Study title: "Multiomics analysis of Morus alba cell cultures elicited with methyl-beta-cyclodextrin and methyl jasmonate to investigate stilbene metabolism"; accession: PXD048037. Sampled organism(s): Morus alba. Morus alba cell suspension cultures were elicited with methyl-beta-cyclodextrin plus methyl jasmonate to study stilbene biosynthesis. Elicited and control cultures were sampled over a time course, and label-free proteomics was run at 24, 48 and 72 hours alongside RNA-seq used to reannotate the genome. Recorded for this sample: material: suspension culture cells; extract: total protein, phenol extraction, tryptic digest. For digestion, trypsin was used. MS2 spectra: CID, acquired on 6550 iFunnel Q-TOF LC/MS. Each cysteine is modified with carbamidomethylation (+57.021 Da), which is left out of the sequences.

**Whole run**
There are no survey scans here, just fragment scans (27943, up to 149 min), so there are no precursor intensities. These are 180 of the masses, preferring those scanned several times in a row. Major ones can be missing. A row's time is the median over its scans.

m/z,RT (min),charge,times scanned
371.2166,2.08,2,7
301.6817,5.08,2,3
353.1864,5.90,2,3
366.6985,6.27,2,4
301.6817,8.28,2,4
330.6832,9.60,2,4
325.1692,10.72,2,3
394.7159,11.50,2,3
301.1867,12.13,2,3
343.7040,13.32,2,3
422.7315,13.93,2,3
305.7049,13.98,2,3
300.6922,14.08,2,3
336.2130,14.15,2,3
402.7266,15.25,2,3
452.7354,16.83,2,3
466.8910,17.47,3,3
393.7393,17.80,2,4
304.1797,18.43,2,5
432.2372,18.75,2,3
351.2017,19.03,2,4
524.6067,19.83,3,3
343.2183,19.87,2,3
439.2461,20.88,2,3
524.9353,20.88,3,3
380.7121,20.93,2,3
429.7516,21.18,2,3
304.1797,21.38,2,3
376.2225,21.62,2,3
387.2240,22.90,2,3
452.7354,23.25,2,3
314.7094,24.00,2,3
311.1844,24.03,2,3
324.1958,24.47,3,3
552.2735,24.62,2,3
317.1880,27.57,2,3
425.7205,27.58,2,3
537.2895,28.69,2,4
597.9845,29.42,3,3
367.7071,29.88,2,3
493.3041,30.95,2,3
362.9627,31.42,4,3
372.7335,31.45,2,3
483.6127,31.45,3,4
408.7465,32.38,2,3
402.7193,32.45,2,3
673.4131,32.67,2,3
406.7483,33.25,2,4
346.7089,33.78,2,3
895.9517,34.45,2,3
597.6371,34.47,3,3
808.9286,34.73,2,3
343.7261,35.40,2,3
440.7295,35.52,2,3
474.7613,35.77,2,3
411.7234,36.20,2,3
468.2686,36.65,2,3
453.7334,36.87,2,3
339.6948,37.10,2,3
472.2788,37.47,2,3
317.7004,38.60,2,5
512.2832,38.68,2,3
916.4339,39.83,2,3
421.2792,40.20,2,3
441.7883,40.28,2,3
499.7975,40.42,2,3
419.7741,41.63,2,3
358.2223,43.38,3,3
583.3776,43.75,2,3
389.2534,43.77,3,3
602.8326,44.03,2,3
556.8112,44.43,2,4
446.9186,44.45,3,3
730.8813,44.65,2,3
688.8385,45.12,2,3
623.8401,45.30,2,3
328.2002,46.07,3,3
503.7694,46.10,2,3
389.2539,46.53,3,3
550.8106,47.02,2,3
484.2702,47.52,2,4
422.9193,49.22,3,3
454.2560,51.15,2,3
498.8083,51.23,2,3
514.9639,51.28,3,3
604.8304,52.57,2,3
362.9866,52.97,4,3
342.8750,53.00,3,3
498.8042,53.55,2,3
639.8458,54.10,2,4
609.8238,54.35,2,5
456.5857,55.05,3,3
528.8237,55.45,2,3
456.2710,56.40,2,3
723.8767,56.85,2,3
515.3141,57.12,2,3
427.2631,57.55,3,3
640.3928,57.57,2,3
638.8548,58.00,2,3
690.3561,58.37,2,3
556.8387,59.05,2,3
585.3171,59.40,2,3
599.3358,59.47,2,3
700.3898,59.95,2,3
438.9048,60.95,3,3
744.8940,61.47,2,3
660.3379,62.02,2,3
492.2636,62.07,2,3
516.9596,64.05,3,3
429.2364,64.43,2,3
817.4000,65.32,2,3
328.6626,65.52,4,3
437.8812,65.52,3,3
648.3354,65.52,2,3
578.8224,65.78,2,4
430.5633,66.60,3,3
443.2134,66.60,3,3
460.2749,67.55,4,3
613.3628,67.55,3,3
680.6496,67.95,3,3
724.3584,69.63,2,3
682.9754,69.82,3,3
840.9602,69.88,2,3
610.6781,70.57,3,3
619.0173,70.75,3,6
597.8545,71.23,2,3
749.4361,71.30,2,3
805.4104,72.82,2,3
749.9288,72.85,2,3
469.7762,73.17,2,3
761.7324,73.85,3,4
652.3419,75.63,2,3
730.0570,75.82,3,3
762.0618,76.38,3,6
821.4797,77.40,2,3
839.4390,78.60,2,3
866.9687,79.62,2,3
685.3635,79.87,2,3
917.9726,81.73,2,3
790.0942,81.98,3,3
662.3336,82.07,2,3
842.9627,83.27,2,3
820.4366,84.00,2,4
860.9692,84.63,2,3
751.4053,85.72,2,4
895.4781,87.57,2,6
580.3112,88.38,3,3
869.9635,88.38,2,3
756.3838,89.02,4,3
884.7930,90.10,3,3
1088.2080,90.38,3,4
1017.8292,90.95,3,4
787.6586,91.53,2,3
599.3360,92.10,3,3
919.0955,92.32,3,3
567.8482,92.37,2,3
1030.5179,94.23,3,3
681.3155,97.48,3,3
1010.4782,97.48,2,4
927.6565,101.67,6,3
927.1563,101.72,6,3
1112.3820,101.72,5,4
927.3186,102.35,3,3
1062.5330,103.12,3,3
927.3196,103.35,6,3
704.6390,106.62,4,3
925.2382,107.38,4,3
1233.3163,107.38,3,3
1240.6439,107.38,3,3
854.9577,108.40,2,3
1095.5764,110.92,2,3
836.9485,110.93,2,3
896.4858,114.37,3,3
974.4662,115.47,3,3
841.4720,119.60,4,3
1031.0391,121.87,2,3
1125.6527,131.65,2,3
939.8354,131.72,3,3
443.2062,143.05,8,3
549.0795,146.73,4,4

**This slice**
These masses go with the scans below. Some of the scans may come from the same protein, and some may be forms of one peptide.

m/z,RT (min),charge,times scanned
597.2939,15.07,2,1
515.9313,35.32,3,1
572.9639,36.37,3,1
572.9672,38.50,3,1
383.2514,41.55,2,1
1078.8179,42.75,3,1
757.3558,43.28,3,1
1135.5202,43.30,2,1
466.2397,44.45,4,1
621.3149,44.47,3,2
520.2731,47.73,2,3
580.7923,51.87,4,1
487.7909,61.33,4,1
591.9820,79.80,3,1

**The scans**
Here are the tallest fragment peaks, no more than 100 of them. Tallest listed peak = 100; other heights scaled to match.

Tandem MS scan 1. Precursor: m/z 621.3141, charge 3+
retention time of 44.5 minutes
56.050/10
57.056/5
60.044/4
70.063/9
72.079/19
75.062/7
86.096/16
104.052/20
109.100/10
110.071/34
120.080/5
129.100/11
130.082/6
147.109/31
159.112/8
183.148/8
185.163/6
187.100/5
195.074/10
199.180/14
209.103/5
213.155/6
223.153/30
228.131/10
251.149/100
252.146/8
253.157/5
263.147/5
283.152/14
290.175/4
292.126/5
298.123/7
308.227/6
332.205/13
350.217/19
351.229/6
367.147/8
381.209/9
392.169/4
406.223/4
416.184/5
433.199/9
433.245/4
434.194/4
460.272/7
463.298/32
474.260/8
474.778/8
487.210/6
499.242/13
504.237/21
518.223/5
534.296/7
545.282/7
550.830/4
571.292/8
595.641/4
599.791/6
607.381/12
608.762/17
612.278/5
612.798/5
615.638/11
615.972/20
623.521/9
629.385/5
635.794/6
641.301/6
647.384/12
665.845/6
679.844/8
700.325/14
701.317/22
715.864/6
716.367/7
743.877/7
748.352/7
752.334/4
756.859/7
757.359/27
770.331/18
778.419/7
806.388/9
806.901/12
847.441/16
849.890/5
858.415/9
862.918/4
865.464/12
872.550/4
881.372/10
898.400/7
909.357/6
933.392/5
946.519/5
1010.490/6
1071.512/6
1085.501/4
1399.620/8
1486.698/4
Match: HLVLPSMSVQEHAGNDK (confident)
Interpreted peaks:
imm. S	60.044
imm. P	70.063
imm. V	72.079
imm. L/I	86.096
imm. M	104.052
imm. H	110.071
int(HA)	209.103
a2	223.153
int(VQ)	228.131
b2	251.149
b3-H2O	332.205
b3	350.217
y4-NH3	416.184
y4	433.199
b4	463.298
y5-NH3	487.210
y9 2+	499.242
y5	504.237
p-NH3 3+	615.638
p-NH3 3+ isotope	615.972
b6-H2O	629.385
y6	641.301
b6	647.384
b12 2+	679.844
y13 2+	700.325
b14 2+	743.877
y14-NH3 2+	748.352
y7-H2O	752.334
y14 2+	756.859
y7	770.331
b7	778.419
y15 2+	806.388
b8-H2O	847.441
b16-NH3 2+	849.890
b16 2+	858.415
y16 2+	862.918
b8	865.464
y8-NH3	881.372
y8	898.400
b9-H2O	946.519
y13	1399.620

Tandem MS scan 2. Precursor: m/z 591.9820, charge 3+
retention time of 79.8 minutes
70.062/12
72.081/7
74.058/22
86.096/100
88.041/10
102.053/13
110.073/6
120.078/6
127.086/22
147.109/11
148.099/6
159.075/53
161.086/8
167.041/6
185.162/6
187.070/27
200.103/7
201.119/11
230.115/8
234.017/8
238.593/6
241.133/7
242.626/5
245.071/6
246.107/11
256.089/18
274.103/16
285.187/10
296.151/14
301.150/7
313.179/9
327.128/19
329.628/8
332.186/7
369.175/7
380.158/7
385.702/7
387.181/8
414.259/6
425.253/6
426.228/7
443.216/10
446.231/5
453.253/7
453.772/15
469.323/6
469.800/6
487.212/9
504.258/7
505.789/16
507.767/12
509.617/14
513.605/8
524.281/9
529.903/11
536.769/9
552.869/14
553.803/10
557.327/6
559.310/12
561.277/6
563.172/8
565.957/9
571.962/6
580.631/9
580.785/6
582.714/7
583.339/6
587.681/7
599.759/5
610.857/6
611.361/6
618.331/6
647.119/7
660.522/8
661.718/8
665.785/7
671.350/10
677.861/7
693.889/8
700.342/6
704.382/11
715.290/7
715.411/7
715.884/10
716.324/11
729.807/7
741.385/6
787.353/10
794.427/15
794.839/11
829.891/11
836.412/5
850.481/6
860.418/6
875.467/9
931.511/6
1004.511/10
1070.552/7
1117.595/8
Match: DASAAAGLLEK[Carbamyl]LSVEEK (tentative); alternatively DASAAAGLLEKLSVEEK[Carbamyl] (doubtful)
Interpreted peaks, assuming the first:
imm. V	72.081
y1 2+	74.058
imm. L/I	86.096
a1	88.041
imm. E	102.053
a2	159.075
b2	187.070
int(AAG)	200.103
a3	246.107
b3-H2O	256.089
b3	274.103
y5 2+	296.151
int(ASAA)	301.150
b4-H2O	327.128
y3-H2O	387.181
b6	487.212
y4	504.258
y9 2+	559.310
y12-NH3 2+	671.350
y6	704.382
y13 2+	715.411
b15-NH3 2+	741.385
y15 2+	794.427
y7	875.467
y8	1004.511
b11	1070.552
y9	1117.595

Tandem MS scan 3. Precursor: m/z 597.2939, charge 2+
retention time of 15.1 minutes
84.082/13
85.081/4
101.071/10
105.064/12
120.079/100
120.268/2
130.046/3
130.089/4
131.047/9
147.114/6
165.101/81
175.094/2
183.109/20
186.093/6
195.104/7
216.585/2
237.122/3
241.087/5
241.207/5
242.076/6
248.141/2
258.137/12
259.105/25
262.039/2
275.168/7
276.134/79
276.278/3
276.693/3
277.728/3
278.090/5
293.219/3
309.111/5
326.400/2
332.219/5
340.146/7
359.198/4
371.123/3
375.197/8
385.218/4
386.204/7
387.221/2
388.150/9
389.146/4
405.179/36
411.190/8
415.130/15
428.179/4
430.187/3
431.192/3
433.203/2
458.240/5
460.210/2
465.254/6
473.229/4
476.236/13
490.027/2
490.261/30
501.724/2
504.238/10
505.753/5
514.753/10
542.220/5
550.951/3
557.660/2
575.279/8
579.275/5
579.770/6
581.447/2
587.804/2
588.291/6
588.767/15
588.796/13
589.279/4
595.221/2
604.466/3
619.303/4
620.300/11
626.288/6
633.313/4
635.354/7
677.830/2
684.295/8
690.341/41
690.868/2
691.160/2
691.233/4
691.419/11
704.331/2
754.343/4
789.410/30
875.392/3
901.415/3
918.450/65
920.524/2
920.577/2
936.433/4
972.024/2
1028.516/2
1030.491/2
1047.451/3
Match: FQEVAESQQK (confident)
Interpreted peaks:
imm. K-NH3	84.082
imm. Q	101.071
imm. F	120.079
y1	147.114
a2	248.141
b2-NH3	259.105
y2	275.168
b2	276.134
y3-H2O	385.218
y3-NH3	386.204
b3-NH3	388.150
b3	405.179
y4-NH3	473.229
y4	490.261
b4	504.238
y9-H2O 2+	514.753
b5	575.279
p-H2O 2+	588.291
y5	619.303
y6	690.341
b6	704.331
y7	789.410
b8-H2O	901.415
y8	918.450
y9-H2O	1028.516

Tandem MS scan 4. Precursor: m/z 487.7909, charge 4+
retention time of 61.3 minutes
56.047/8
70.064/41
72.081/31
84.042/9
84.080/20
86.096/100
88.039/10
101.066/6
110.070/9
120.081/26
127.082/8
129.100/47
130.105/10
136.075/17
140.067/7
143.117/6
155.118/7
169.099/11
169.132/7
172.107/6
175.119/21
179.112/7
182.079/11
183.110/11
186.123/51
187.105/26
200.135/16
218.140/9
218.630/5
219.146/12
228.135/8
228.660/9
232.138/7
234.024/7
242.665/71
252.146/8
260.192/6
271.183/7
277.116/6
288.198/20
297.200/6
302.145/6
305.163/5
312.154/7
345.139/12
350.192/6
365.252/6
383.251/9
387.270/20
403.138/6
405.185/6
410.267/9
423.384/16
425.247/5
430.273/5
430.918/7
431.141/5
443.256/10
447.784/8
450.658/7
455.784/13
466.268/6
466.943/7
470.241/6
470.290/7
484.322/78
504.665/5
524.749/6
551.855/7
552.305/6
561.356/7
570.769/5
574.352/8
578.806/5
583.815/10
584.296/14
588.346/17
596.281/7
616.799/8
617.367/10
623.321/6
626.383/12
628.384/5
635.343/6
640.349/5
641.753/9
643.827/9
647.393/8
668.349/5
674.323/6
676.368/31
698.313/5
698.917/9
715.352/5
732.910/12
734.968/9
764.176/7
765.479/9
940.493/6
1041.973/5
Match: GKPPTAFEQVKPALPVLR (confident)
Interpreted peaks:
imm. P	70.064
imm. V	72.081
imm. K-NH3	84.080
imm. L/I	86.096
imm. F	120.081
b2-NH3	169.099
y1	175.119
b2	186.123
int(QV)	228.135
b5-H2O 2+	232.138
y4 2+	242.665
int(FE)	277.116
y2	288.198
b7 2+	350.192
y7 2+	383.251
y3	387.270
y4	484.322
b6	552.305
b11-NH3 2+	583.815
y16 3+	588.346
b13 2+	676.368
y12 2+	698.917
b14 2+	732.910

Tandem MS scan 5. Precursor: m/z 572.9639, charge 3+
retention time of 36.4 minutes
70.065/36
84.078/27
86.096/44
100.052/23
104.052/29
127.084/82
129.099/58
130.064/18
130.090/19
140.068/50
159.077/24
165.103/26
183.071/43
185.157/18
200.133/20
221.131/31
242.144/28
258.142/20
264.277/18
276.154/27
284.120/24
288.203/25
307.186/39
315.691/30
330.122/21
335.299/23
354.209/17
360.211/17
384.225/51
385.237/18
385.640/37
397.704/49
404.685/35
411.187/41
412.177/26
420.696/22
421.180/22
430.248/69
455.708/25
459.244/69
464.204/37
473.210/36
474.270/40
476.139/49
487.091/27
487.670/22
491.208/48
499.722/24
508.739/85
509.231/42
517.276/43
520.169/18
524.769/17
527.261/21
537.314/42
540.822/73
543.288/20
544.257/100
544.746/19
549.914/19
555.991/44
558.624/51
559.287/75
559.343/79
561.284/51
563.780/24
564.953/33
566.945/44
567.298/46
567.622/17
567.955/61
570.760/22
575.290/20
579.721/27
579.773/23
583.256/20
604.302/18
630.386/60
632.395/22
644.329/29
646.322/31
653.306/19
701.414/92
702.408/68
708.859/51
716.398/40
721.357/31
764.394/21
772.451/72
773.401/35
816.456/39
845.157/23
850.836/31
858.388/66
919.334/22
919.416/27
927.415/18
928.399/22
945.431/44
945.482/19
Match: K[Carbamyl]EENKDASAAAGLLEK (leaning); alternatively [Carbamyl]-KEENKDASAAAGLLEK (doubtful); alternatively KEENK[Carbamyl]DASAAAGLLEK (doubtful)
Interpreted peaks, assuming the first:
imm. L/I	86.096
y2-H2O	258.142
y2	276.154
b2-NH3	284.120
y6-NH3 2+	307.186
y6 2+	315.691
b3-H2O	412.177
b7-H2O 2+	420.696
b7-NH3 2+	421.180
y9 2+	430.248
b8-H2O 2+	464.204
b8 2+	473.210
b9-H2O 2+	499.722
b9 2+	508.739
b10 2+	544.257
y5	559.343
p-NH3 3+	567.298
b11-H2O 2+	570.760
b11 2+	579.773
y6	630.386
y7	701.414
y14 2+	708.859
b14 2+	721.357
y15-H2O 2+	764.394
y8	772.451
y15 2+	773.401
b7	858.388
b8-H2O	927.415
b8-NH3	928.399
b8	945.431

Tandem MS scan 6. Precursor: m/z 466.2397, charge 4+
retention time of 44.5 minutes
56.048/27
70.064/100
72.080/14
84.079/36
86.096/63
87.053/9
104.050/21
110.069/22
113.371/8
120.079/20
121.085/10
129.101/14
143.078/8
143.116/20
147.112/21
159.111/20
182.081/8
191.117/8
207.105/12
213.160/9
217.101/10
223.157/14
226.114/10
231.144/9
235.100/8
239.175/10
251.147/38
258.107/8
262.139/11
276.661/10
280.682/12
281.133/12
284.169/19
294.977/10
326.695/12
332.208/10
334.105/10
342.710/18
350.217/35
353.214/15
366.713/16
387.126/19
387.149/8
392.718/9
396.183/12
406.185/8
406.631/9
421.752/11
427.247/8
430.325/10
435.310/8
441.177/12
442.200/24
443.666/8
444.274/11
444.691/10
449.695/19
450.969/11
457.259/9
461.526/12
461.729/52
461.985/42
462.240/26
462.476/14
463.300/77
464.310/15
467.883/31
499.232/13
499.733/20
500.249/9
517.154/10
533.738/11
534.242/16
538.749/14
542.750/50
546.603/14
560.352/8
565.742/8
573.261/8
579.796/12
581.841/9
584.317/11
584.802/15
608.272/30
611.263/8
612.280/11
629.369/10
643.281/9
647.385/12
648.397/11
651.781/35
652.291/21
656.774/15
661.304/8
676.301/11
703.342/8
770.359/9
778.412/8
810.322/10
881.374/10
Same neutral mass as scan 1, in a different charge state and at about the same time. The peaks in common include that scan's b2, b3, b4, b6 and y9 2+.
Match: HLVLPSMSVQEHAGNDK (fairly confident)
Interpreted peaks:
imm. P	70.064
imm. V	72.080
imm. K-NH3	84.079
imm. L/I	86.096
imm. M	104.050
imm. H	110.069
y1-H2O	129.101
y1	147.112
int(LV)	213.160
a2	223.157
b2	251.147
int(QE)	258.107
y2	262.139
b5 2+	280.682
b3-H2O	332.208
b3	350.217
p-H2O 4+	461.729
b4	463.300
y9 2+	499.232
y10-NH3 2+	534.242
y10 2+	542.750
b5	560.352
y11 2+	608.272
b6-H2O	629.369
y12-NH3 2+	643.281
b6	647.385
y12 2+	651.781
y8-NH3	881.374

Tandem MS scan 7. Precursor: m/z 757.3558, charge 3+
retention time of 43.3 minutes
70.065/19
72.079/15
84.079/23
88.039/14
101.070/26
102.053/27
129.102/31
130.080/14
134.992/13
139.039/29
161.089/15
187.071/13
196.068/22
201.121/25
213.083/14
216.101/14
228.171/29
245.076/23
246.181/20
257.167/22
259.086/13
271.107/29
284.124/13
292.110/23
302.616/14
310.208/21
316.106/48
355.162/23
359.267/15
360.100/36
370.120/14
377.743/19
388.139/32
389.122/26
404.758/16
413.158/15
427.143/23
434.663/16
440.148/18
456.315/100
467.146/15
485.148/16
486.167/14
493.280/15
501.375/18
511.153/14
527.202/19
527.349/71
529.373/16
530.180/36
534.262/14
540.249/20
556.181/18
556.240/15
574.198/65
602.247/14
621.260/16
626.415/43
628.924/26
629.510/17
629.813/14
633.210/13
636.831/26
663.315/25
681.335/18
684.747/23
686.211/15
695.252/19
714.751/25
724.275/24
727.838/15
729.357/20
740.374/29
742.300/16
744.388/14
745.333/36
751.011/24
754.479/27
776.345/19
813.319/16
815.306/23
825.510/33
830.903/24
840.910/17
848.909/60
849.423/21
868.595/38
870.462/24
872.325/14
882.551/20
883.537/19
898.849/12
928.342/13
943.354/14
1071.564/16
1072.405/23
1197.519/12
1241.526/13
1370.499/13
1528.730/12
Match: EEEDAPAADDEDTGAQVAPIVK (fairly confident)
Interpreted peaks:
imm. P	70.065
imm. V	72.079
imm. D	88.039
imm. Q	101.070
a1	102.053
y1-H2O	129.102
y2-H2O	228.171
y2	246.181
int(DAP)	284.124
int(PIV)	310.208
int(DAPA)	355.162
y3	359.267
int(DDE)	360.100
b3-H2O	370.120
y7 2+	377.743
b3	388.139
y8-NH3 2+	404.758
y4	456.315
b4-H2O	485.148
y5	527.349
b5-H2O	556.181
b5	574.198
y6	626.415
b7-H2O	724.275
y14 2+	729.357
b7	742.300
y7	754.479
b8	813.319
y8	825.510
y17 2+	848.909
y9	882.551
b9	928.342
b13-H2O	1370.499
y15	1528.730

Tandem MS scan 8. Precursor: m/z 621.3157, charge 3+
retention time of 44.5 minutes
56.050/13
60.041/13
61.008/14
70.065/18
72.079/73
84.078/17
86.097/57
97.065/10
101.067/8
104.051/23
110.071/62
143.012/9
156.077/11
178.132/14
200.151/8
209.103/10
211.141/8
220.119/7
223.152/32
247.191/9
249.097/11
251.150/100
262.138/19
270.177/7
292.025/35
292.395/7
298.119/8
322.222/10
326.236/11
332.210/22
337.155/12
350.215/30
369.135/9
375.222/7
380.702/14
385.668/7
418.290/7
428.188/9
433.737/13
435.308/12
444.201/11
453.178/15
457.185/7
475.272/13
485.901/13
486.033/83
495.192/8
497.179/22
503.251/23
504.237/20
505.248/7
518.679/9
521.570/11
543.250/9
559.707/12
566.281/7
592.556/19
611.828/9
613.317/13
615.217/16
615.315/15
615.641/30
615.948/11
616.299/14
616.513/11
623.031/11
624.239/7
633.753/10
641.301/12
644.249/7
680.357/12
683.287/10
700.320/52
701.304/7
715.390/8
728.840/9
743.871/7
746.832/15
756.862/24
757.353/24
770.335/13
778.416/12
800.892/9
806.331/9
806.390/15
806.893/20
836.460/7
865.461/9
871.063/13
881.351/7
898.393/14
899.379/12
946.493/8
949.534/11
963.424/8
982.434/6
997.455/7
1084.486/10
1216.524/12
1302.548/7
Same neutral mass as scan 6, at another charge and at about the same time. Recurring here: scan 6's b2, b3 and y2.
Match: HLVLPSMSVQEHAGNDK (confident)
Interpreted peaks:
imm. P	70.065
imm. V	72.079
imm. L/I	86.097
imm. M	104.051
imm. H	110.071
int(HA)	209.103
int(LP)	211.141
a2	223.152
b2	251.150
y2	262.138
a3	322.222
b3-H2O	332.210
b3	350.215
b7-H2O 2+	380.702
y7 2+	385.668
y5	504.237
p-H2O 3+	615.315
p-NH3 3+	615.641
y6	641.301
y13 2+	700.320
b14 2+	743.871
y14 2+	756.862
y7	770.335
b7	778.416
b15 2+	800.892
y15 2+	806.390
y15 2+ isotope	806.893
b8	865.461
y8-NH3	881.351
y8	898.393
b9-H2O	946.493
y9	997.455
y10	1084.486
y12	1302.548

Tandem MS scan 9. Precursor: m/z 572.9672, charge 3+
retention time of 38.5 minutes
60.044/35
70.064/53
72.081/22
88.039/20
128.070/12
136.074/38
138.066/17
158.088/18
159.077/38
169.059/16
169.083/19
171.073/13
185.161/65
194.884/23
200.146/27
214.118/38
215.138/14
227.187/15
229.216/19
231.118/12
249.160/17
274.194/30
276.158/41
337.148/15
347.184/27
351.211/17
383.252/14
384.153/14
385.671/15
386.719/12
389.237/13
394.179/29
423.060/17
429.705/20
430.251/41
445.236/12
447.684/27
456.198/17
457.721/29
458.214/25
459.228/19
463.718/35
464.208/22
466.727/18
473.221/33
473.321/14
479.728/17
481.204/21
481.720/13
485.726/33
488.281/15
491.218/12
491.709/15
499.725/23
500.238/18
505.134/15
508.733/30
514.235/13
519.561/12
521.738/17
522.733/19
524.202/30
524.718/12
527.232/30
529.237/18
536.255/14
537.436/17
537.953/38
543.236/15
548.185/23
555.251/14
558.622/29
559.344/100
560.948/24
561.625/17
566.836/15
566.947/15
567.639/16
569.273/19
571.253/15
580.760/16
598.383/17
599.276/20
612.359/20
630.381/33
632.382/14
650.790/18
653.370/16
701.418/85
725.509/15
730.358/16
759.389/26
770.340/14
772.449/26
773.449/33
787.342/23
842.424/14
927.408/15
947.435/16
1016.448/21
Match: KEENK[Carbamyl]DASAAAGLLEK (tentative); alternatively K[Carbamyl]EENKDASAAAGLLEK (doubtful)
Interpreted peaks, assuming the first:
imm. S	60.044
imm. D	88.039
int(AAA)	214.118
y2	276.158
y7 2+	351.211
b6-NH3 2+	385.671
y3	389.237
b6 2+	394.179
b7 2+	429.705
y9 2+	430.251
b8-H2O 2+	464.208
b8 2+	473.221
b9-H2O 2+	499.725
b9 2+	508.733
y5	559.344
b11-NH3 2+	571.253
b12-H2O 2+	599.276
y6	630.381
y7	701.418
b6-NH3	770.340
y8	772.449
b8-H2O	927.408
b9	1016.448

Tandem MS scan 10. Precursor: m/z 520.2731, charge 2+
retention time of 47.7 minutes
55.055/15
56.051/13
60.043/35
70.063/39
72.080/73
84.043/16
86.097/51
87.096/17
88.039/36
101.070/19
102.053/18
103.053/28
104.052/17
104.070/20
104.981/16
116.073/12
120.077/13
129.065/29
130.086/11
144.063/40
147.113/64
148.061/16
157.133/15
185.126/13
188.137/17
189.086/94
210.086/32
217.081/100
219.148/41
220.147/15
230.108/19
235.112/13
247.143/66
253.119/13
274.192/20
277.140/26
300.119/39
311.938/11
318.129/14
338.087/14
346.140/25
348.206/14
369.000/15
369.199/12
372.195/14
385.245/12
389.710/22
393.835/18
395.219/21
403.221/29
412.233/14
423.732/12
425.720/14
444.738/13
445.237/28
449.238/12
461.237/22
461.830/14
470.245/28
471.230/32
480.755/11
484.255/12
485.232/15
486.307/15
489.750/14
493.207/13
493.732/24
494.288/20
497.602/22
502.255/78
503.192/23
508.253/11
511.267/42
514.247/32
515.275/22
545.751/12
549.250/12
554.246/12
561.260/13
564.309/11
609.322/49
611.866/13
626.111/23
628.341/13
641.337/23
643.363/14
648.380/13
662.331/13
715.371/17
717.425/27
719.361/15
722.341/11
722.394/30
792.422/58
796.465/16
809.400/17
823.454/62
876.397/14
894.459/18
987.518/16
Match: DTTLDTFVK (fairly confident)
Interpreted peaks:
imm. V	72.080
imm. L/I	86.097
a1	88.039
y1-NH3	130.086
y1	147.113
a2	189.086
b2	217.081
b3-H2O	300.119
b3	318.129
y7-H2O 2+	403.221
y7 2+	412.233
y4	494.288
p-H2O 2+	511.267
y5	609.322
y6	722.394
y7	823.454

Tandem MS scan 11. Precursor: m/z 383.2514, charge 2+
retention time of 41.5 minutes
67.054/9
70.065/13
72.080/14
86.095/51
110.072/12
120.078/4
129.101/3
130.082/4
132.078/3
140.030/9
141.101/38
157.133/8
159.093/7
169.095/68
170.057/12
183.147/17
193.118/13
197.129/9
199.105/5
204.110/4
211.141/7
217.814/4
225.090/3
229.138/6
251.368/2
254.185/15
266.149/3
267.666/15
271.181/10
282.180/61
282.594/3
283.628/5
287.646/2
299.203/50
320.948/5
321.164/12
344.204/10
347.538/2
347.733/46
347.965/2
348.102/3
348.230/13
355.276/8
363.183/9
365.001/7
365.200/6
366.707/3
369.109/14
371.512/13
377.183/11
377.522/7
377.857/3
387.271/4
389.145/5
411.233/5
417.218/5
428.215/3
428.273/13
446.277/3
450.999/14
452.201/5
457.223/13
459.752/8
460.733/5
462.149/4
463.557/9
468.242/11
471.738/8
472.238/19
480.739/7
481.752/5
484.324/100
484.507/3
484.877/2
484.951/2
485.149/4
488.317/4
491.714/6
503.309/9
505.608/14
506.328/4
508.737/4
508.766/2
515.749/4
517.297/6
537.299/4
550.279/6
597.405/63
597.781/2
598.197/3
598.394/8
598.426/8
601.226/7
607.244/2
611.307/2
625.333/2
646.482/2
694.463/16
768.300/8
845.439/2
Match: APLPVIR (tentative); alternatively PALPVLR (doubtful)
Interpreted peaks, assuming the first:
imm. P	70.065
imm. V	72.080
imm. L/I	86.095
a2	141.101
b2	169.095
int(PL-CO)	183.147
int(PV)	197.129
int(PL)	211.141
a3	254.185
b3	282.180
y5 2+	299.203
y6 2+	347.733
y3	387.271
y4	484.324
y5	597.405
y6	694.463

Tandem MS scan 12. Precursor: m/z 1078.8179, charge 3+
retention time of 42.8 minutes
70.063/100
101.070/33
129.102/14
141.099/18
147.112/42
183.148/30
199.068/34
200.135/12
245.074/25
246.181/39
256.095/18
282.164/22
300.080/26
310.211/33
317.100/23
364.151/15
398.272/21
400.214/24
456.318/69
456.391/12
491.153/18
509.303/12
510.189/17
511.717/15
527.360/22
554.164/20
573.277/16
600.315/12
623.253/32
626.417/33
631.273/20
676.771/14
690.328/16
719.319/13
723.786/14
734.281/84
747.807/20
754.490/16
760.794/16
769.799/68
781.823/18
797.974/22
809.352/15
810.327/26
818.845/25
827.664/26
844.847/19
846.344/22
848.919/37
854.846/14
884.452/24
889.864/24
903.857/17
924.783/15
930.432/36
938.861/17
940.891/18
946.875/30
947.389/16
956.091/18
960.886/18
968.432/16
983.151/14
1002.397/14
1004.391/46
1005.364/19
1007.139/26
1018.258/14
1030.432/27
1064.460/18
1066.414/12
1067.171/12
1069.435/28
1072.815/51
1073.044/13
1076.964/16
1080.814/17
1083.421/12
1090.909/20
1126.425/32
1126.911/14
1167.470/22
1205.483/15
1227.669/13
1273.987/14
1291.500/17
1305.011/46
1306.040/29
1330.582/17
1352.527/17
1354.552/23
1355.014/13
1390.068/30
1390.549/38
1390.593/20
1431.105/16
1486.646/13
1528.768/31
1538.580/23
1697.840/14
Relative to scan 7, this peptide measures about 964.39 Da heavier. Shared peaks include scan 7's y2, y4, y5, y6, y7 and y17 2+. Shifted by that mass: scan 7's b3 to 1352.527 (b11 here), b5 to 1538.580 (b13 here).
Match: [Acetyl]-SSNDPEHREEEDAPAADDEDTGAQVAPIVK (fairly confident)
Interpreted peaks:
imm. P	70.063
imm. Q	101.070
y1-H2O	129.102
y1	147.112
b2-H2O	199.068
y2	246.181
int(PIV)	310.211
y4	456.318
y5	527.360
y6	626.417
b11 2+	676.771
b12 2+	734.281
y7	754.490
b13-H2O 2+	760.794
b13 2+	769.799
b15-H2O 2+	844.847
y17 2+	848.919
y18 2+	884.452
b17 2+	946.875
b8-H2O	947.389
b18 2+	1004.391
p-H2O 3+	1072.815
b20 2+	1126.425
b22 2+	1205.483
y12	1227.669
b24 2+	1305.011
b11	1352.527
b25 2+	1354.552
b26 2+	1390.068
b28-NH3 2+	1486.646
y15	1528.768
b13	1538.580

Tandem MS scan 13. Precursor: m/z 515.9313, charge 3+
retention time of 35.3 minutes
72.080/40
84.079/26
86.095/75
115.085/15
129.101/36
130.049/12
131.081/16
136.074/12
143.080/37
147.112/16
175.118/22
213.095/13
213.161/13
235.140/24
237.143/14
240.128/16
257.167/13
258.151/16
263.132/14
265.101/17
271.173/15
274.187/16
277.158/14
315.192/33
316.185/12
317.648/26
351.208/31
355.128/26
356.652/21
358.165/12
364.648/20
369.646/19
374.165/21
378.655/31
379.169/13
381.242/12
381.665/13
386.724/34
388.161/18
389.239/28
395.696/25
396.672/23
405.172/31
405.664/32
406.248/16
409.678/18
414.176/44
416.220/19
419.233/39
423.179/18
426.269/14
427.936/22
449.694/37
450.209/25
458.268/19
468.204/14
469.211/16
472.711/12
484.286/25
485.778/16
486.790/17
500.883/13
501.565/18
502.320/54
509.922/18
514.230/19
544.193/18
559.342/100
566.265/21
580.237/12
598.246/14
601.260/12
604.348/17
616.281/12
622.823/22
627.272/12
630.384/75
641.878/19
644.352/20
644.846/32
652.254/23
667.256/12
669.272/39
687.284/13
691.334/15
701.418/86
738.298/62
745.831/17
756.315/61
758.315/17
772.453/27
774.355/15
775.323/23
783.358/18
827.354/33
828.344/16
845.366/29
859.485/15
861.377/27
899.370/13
Match: EENKDASAAAGLLEK (confident)
Interpreted peaks:
imm. K-NH3	84.079
imm. L/I	86.095
int(AA-CO)	115.085
y1-H2O	129.101
int(AA)	143.080
y1	147.112
y5-H2O 2+	271.173
y7 2+	351.208
b3-H2O	355.128
b7-H2O 2+	378.655
y3	389.239
b8-H2O 2+	414.176
b8 2+	423.179
b9-H2O 2+	449.694
y4	502.320
p-H2O 3+	509.922
b11-NH3 2+	514.230
y5	559.342
b5-H2O	598.246
y6	630.384
y13 2+	644.352
b6-H2O	669.272
b6	687.284
b14-H2O 2+	691.334
y7	701.418
b7-H2O	756.315
y8	772.453
b8-H2O	827.354
b8-NH3	828.344
b8	845.366
y9	859.485
b9-NH3	899.370

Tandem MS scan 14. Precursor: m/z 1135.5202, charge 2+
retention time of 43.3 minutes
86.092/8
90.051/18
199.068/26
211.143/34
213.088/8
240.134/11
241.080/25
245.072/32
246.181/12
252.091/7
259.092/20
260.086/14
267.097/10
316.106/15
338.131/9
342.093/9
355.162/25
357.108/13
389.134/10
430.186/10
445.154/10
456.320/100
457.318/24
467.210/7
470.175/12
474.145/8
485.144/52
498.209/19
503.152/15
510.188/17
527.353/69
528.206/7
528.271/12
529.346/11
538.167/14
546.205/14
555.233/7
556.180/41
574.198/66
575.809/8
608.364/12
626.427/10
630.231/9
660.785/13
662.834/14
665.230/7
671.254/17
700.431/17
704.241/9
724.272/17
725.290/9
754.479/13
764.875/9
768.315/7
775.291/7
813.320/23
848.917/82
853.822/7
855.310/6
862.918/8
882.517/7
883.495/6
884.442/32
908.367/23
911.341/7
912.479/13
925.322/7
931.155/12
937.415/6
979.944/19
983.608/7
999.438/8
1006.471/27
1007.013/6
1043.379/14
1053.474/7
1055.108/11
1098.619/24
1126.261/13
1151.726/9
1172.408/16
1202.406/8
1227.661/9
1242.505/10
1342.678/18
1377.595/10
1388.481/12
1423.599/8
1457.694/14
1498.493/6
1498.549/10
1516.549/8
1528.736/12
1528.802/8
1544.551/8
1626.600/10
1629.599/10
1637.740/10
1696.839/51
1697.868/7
The same neutral mass as scan 7, at another charge and at about the same time. Recurring here: that scan's b8, y2, y4, y5, y6, y7, y15 and y17 2+.
Match: EEEDAPAADDEDTGAQVAPIVK (confident)
Interpreted peaks:
int(PI)	211.143
int(APA)	240.134
b2-H2O	241.080
y2	246.181
b2	259.092
int(DAPA)	355.162
int(EEDA)	445.154
y4	456.320
b4-H2O	485.144
b4	503.152
y5	527.353
a5	546.205
b5-H2O	556.180
b5	574.198
y6	626.427
y13-H2O 2+	662.834
b6	671.254
b7-H2O	724.272
y7	754.479
y15 2+	764.875
b8	813.320
y17 2+	848.917
y18 2+	884.442
y20 2+	1006.471
b10	1043.379
y11	1098.619
b11	1172.408
y12	1227.661
y13	1342.678
b13	1388.481
y14	1457.694
b15-H2O	1498.549
b15	1516.549
y15	1528.736
b16-H2O	1626.600
y17	1696.839

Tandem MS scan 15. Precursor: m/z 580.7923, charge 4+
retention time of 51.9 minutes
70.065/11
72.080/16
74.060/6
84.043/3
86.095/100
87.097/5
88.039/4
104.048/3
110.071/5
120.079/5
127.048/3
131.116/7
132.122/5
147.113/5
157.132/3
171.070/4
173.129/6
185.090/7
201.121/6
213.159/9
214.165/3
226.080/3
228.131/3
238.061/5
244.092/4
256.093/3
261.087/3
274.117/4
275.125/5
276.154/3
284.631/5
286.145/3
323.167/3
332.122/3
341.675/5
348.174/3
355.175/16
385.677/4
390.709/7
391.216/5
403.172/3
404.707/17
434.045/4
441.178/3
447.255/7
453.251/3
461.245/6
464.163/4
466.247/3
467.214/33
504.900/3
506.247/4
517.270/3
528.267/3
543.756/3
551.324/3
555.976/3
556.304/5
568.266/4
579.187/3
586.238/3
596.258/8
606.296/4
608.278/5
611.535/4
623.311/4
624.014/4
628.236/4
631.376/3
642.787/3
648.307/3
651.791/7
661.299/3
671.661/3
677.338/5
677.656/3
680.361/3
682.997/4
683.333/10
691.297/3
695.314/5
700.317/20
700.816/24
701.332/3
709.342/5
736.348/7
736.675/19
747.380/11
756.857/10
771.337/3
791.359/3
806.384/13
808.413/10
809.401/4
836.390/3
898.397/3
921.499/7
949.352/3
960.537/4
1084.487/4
Against scan 6, the neutral mass is about 458.21 Da heavier. Shared peaks include that scan's y1, y11 2+ and y12 2+. Shifted by that mass: that scan's b2 to 709.342 (b6 here), b3 to 808.413 (b7 here), b4 to 921.499 (b8 here).
Match: ICANHLVLPSMSVQEHAGNDK (fairly confident)
Interpreted peaks:
imm. P	70.065
imm. V	72.080
y1 2+	74.060
imm. L/I	86.095
imm. D	88.039
imm. H	110.071
y1	147.113
int(PS)	185.090
int(LV)	213.159
int(LV) isotope	214.165
int(VQ)	228.131
b2	274.117
b6 2+	355.175
y7 2+	385.677
b7 2+	404.707
b8 2+	461.245
y13 3+	467.214
y14 3+	504.900
a5	568.266
b5	596.258
b16 3+	606.296
y11 2+	608.278
y12-H2O 2+	642.787
y12 2+	651.791
y19 3+	682.997
y13 2+	700.317
y13 2+ isotope	700.816
b6	709.342
y20 3+	736.348
y14 2+	756.857
y15 2+	806.384
b7	808.413
y8	898.397
b8	921.499
y10	1084.487

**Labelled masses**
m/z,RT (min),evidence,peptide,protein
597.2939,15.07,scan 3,FQEVAESQQK,Ran-binding protein 1-b-like protein (W9RUR3)
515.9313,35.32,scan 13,EENKDASAAAGLLEK,Ran-binding protein 1-b-like protein (W9RUR3)
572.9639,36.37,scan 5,K[Carbamyl]EENKDASAAAGLLEK (site uncertain),Ran-binding protein 1-b-like protein (W9RUR3)
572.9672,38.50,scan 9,KEENK[Carbamyl]DASAAAGLLEK (site uncertain),Ran-binding protein 1-b-like protein (W9RUR3)
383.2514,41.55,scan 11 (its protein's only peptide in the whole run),APLPVIR (uncertain),"UBX domain-containing protein (W9QQQ1), if the peptide is right (rests on one peptide)"
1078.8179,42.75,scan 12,[Acetyl]-SSNDPEHREEEDAPAADDEDTGAQVAPIVK,Ran-binding protein 1-b-like protein (W9RUR3)
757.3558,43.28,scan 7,EEEDAPAADDEDTGAQVAPIVK,Ran-binding protein 1-b-like protein (W9RUR3)
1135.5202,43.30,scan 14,EEEDAPAADDEDTGAQVAPIVK,Ran-binding protein 1-b-like protein (W9RUR3)
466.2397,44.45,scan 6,HLVLPSMSVQEHAGNDK,Ran-binding protein 1-b-like protein (W9RUR3)
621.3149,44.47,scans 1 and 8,HLVLPSMSVQEHAGNDK,Ran-binding protein 1-b-like protein (W9RUR3)
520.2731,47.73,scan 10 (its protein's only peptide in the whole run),DTTLDTFVK,Heterogeneous nuclear ribonucleoprotein 27C (W9QFM0) (rests on one peptide)
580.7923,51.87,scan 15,ICANHLVLPSMSVQEHAGNDK,Ran-binding protein 1-b-like protein (W9RUR3)
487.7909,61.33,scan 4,GKPPTAFEQVKPALPVLR,Importin subunit alpha (W9R2W6)
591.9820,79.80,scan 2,DASAAAGLLEK[Carbamyl]LSVEEK (site uncertain),Ran-binding protein 1-b-like protein (W9RUR3)

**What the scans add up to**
- Scans 1, 2, 3, 5, 6, 7, 8, 9, 12, 13, 14 and 15: 8 peptides of Ran-binding protein 1-b-like protein (L484_007590, W9RUR3, Morus notabilis). These scans cover residues 2-31, 95-115 and 151-182 of its 222 residues.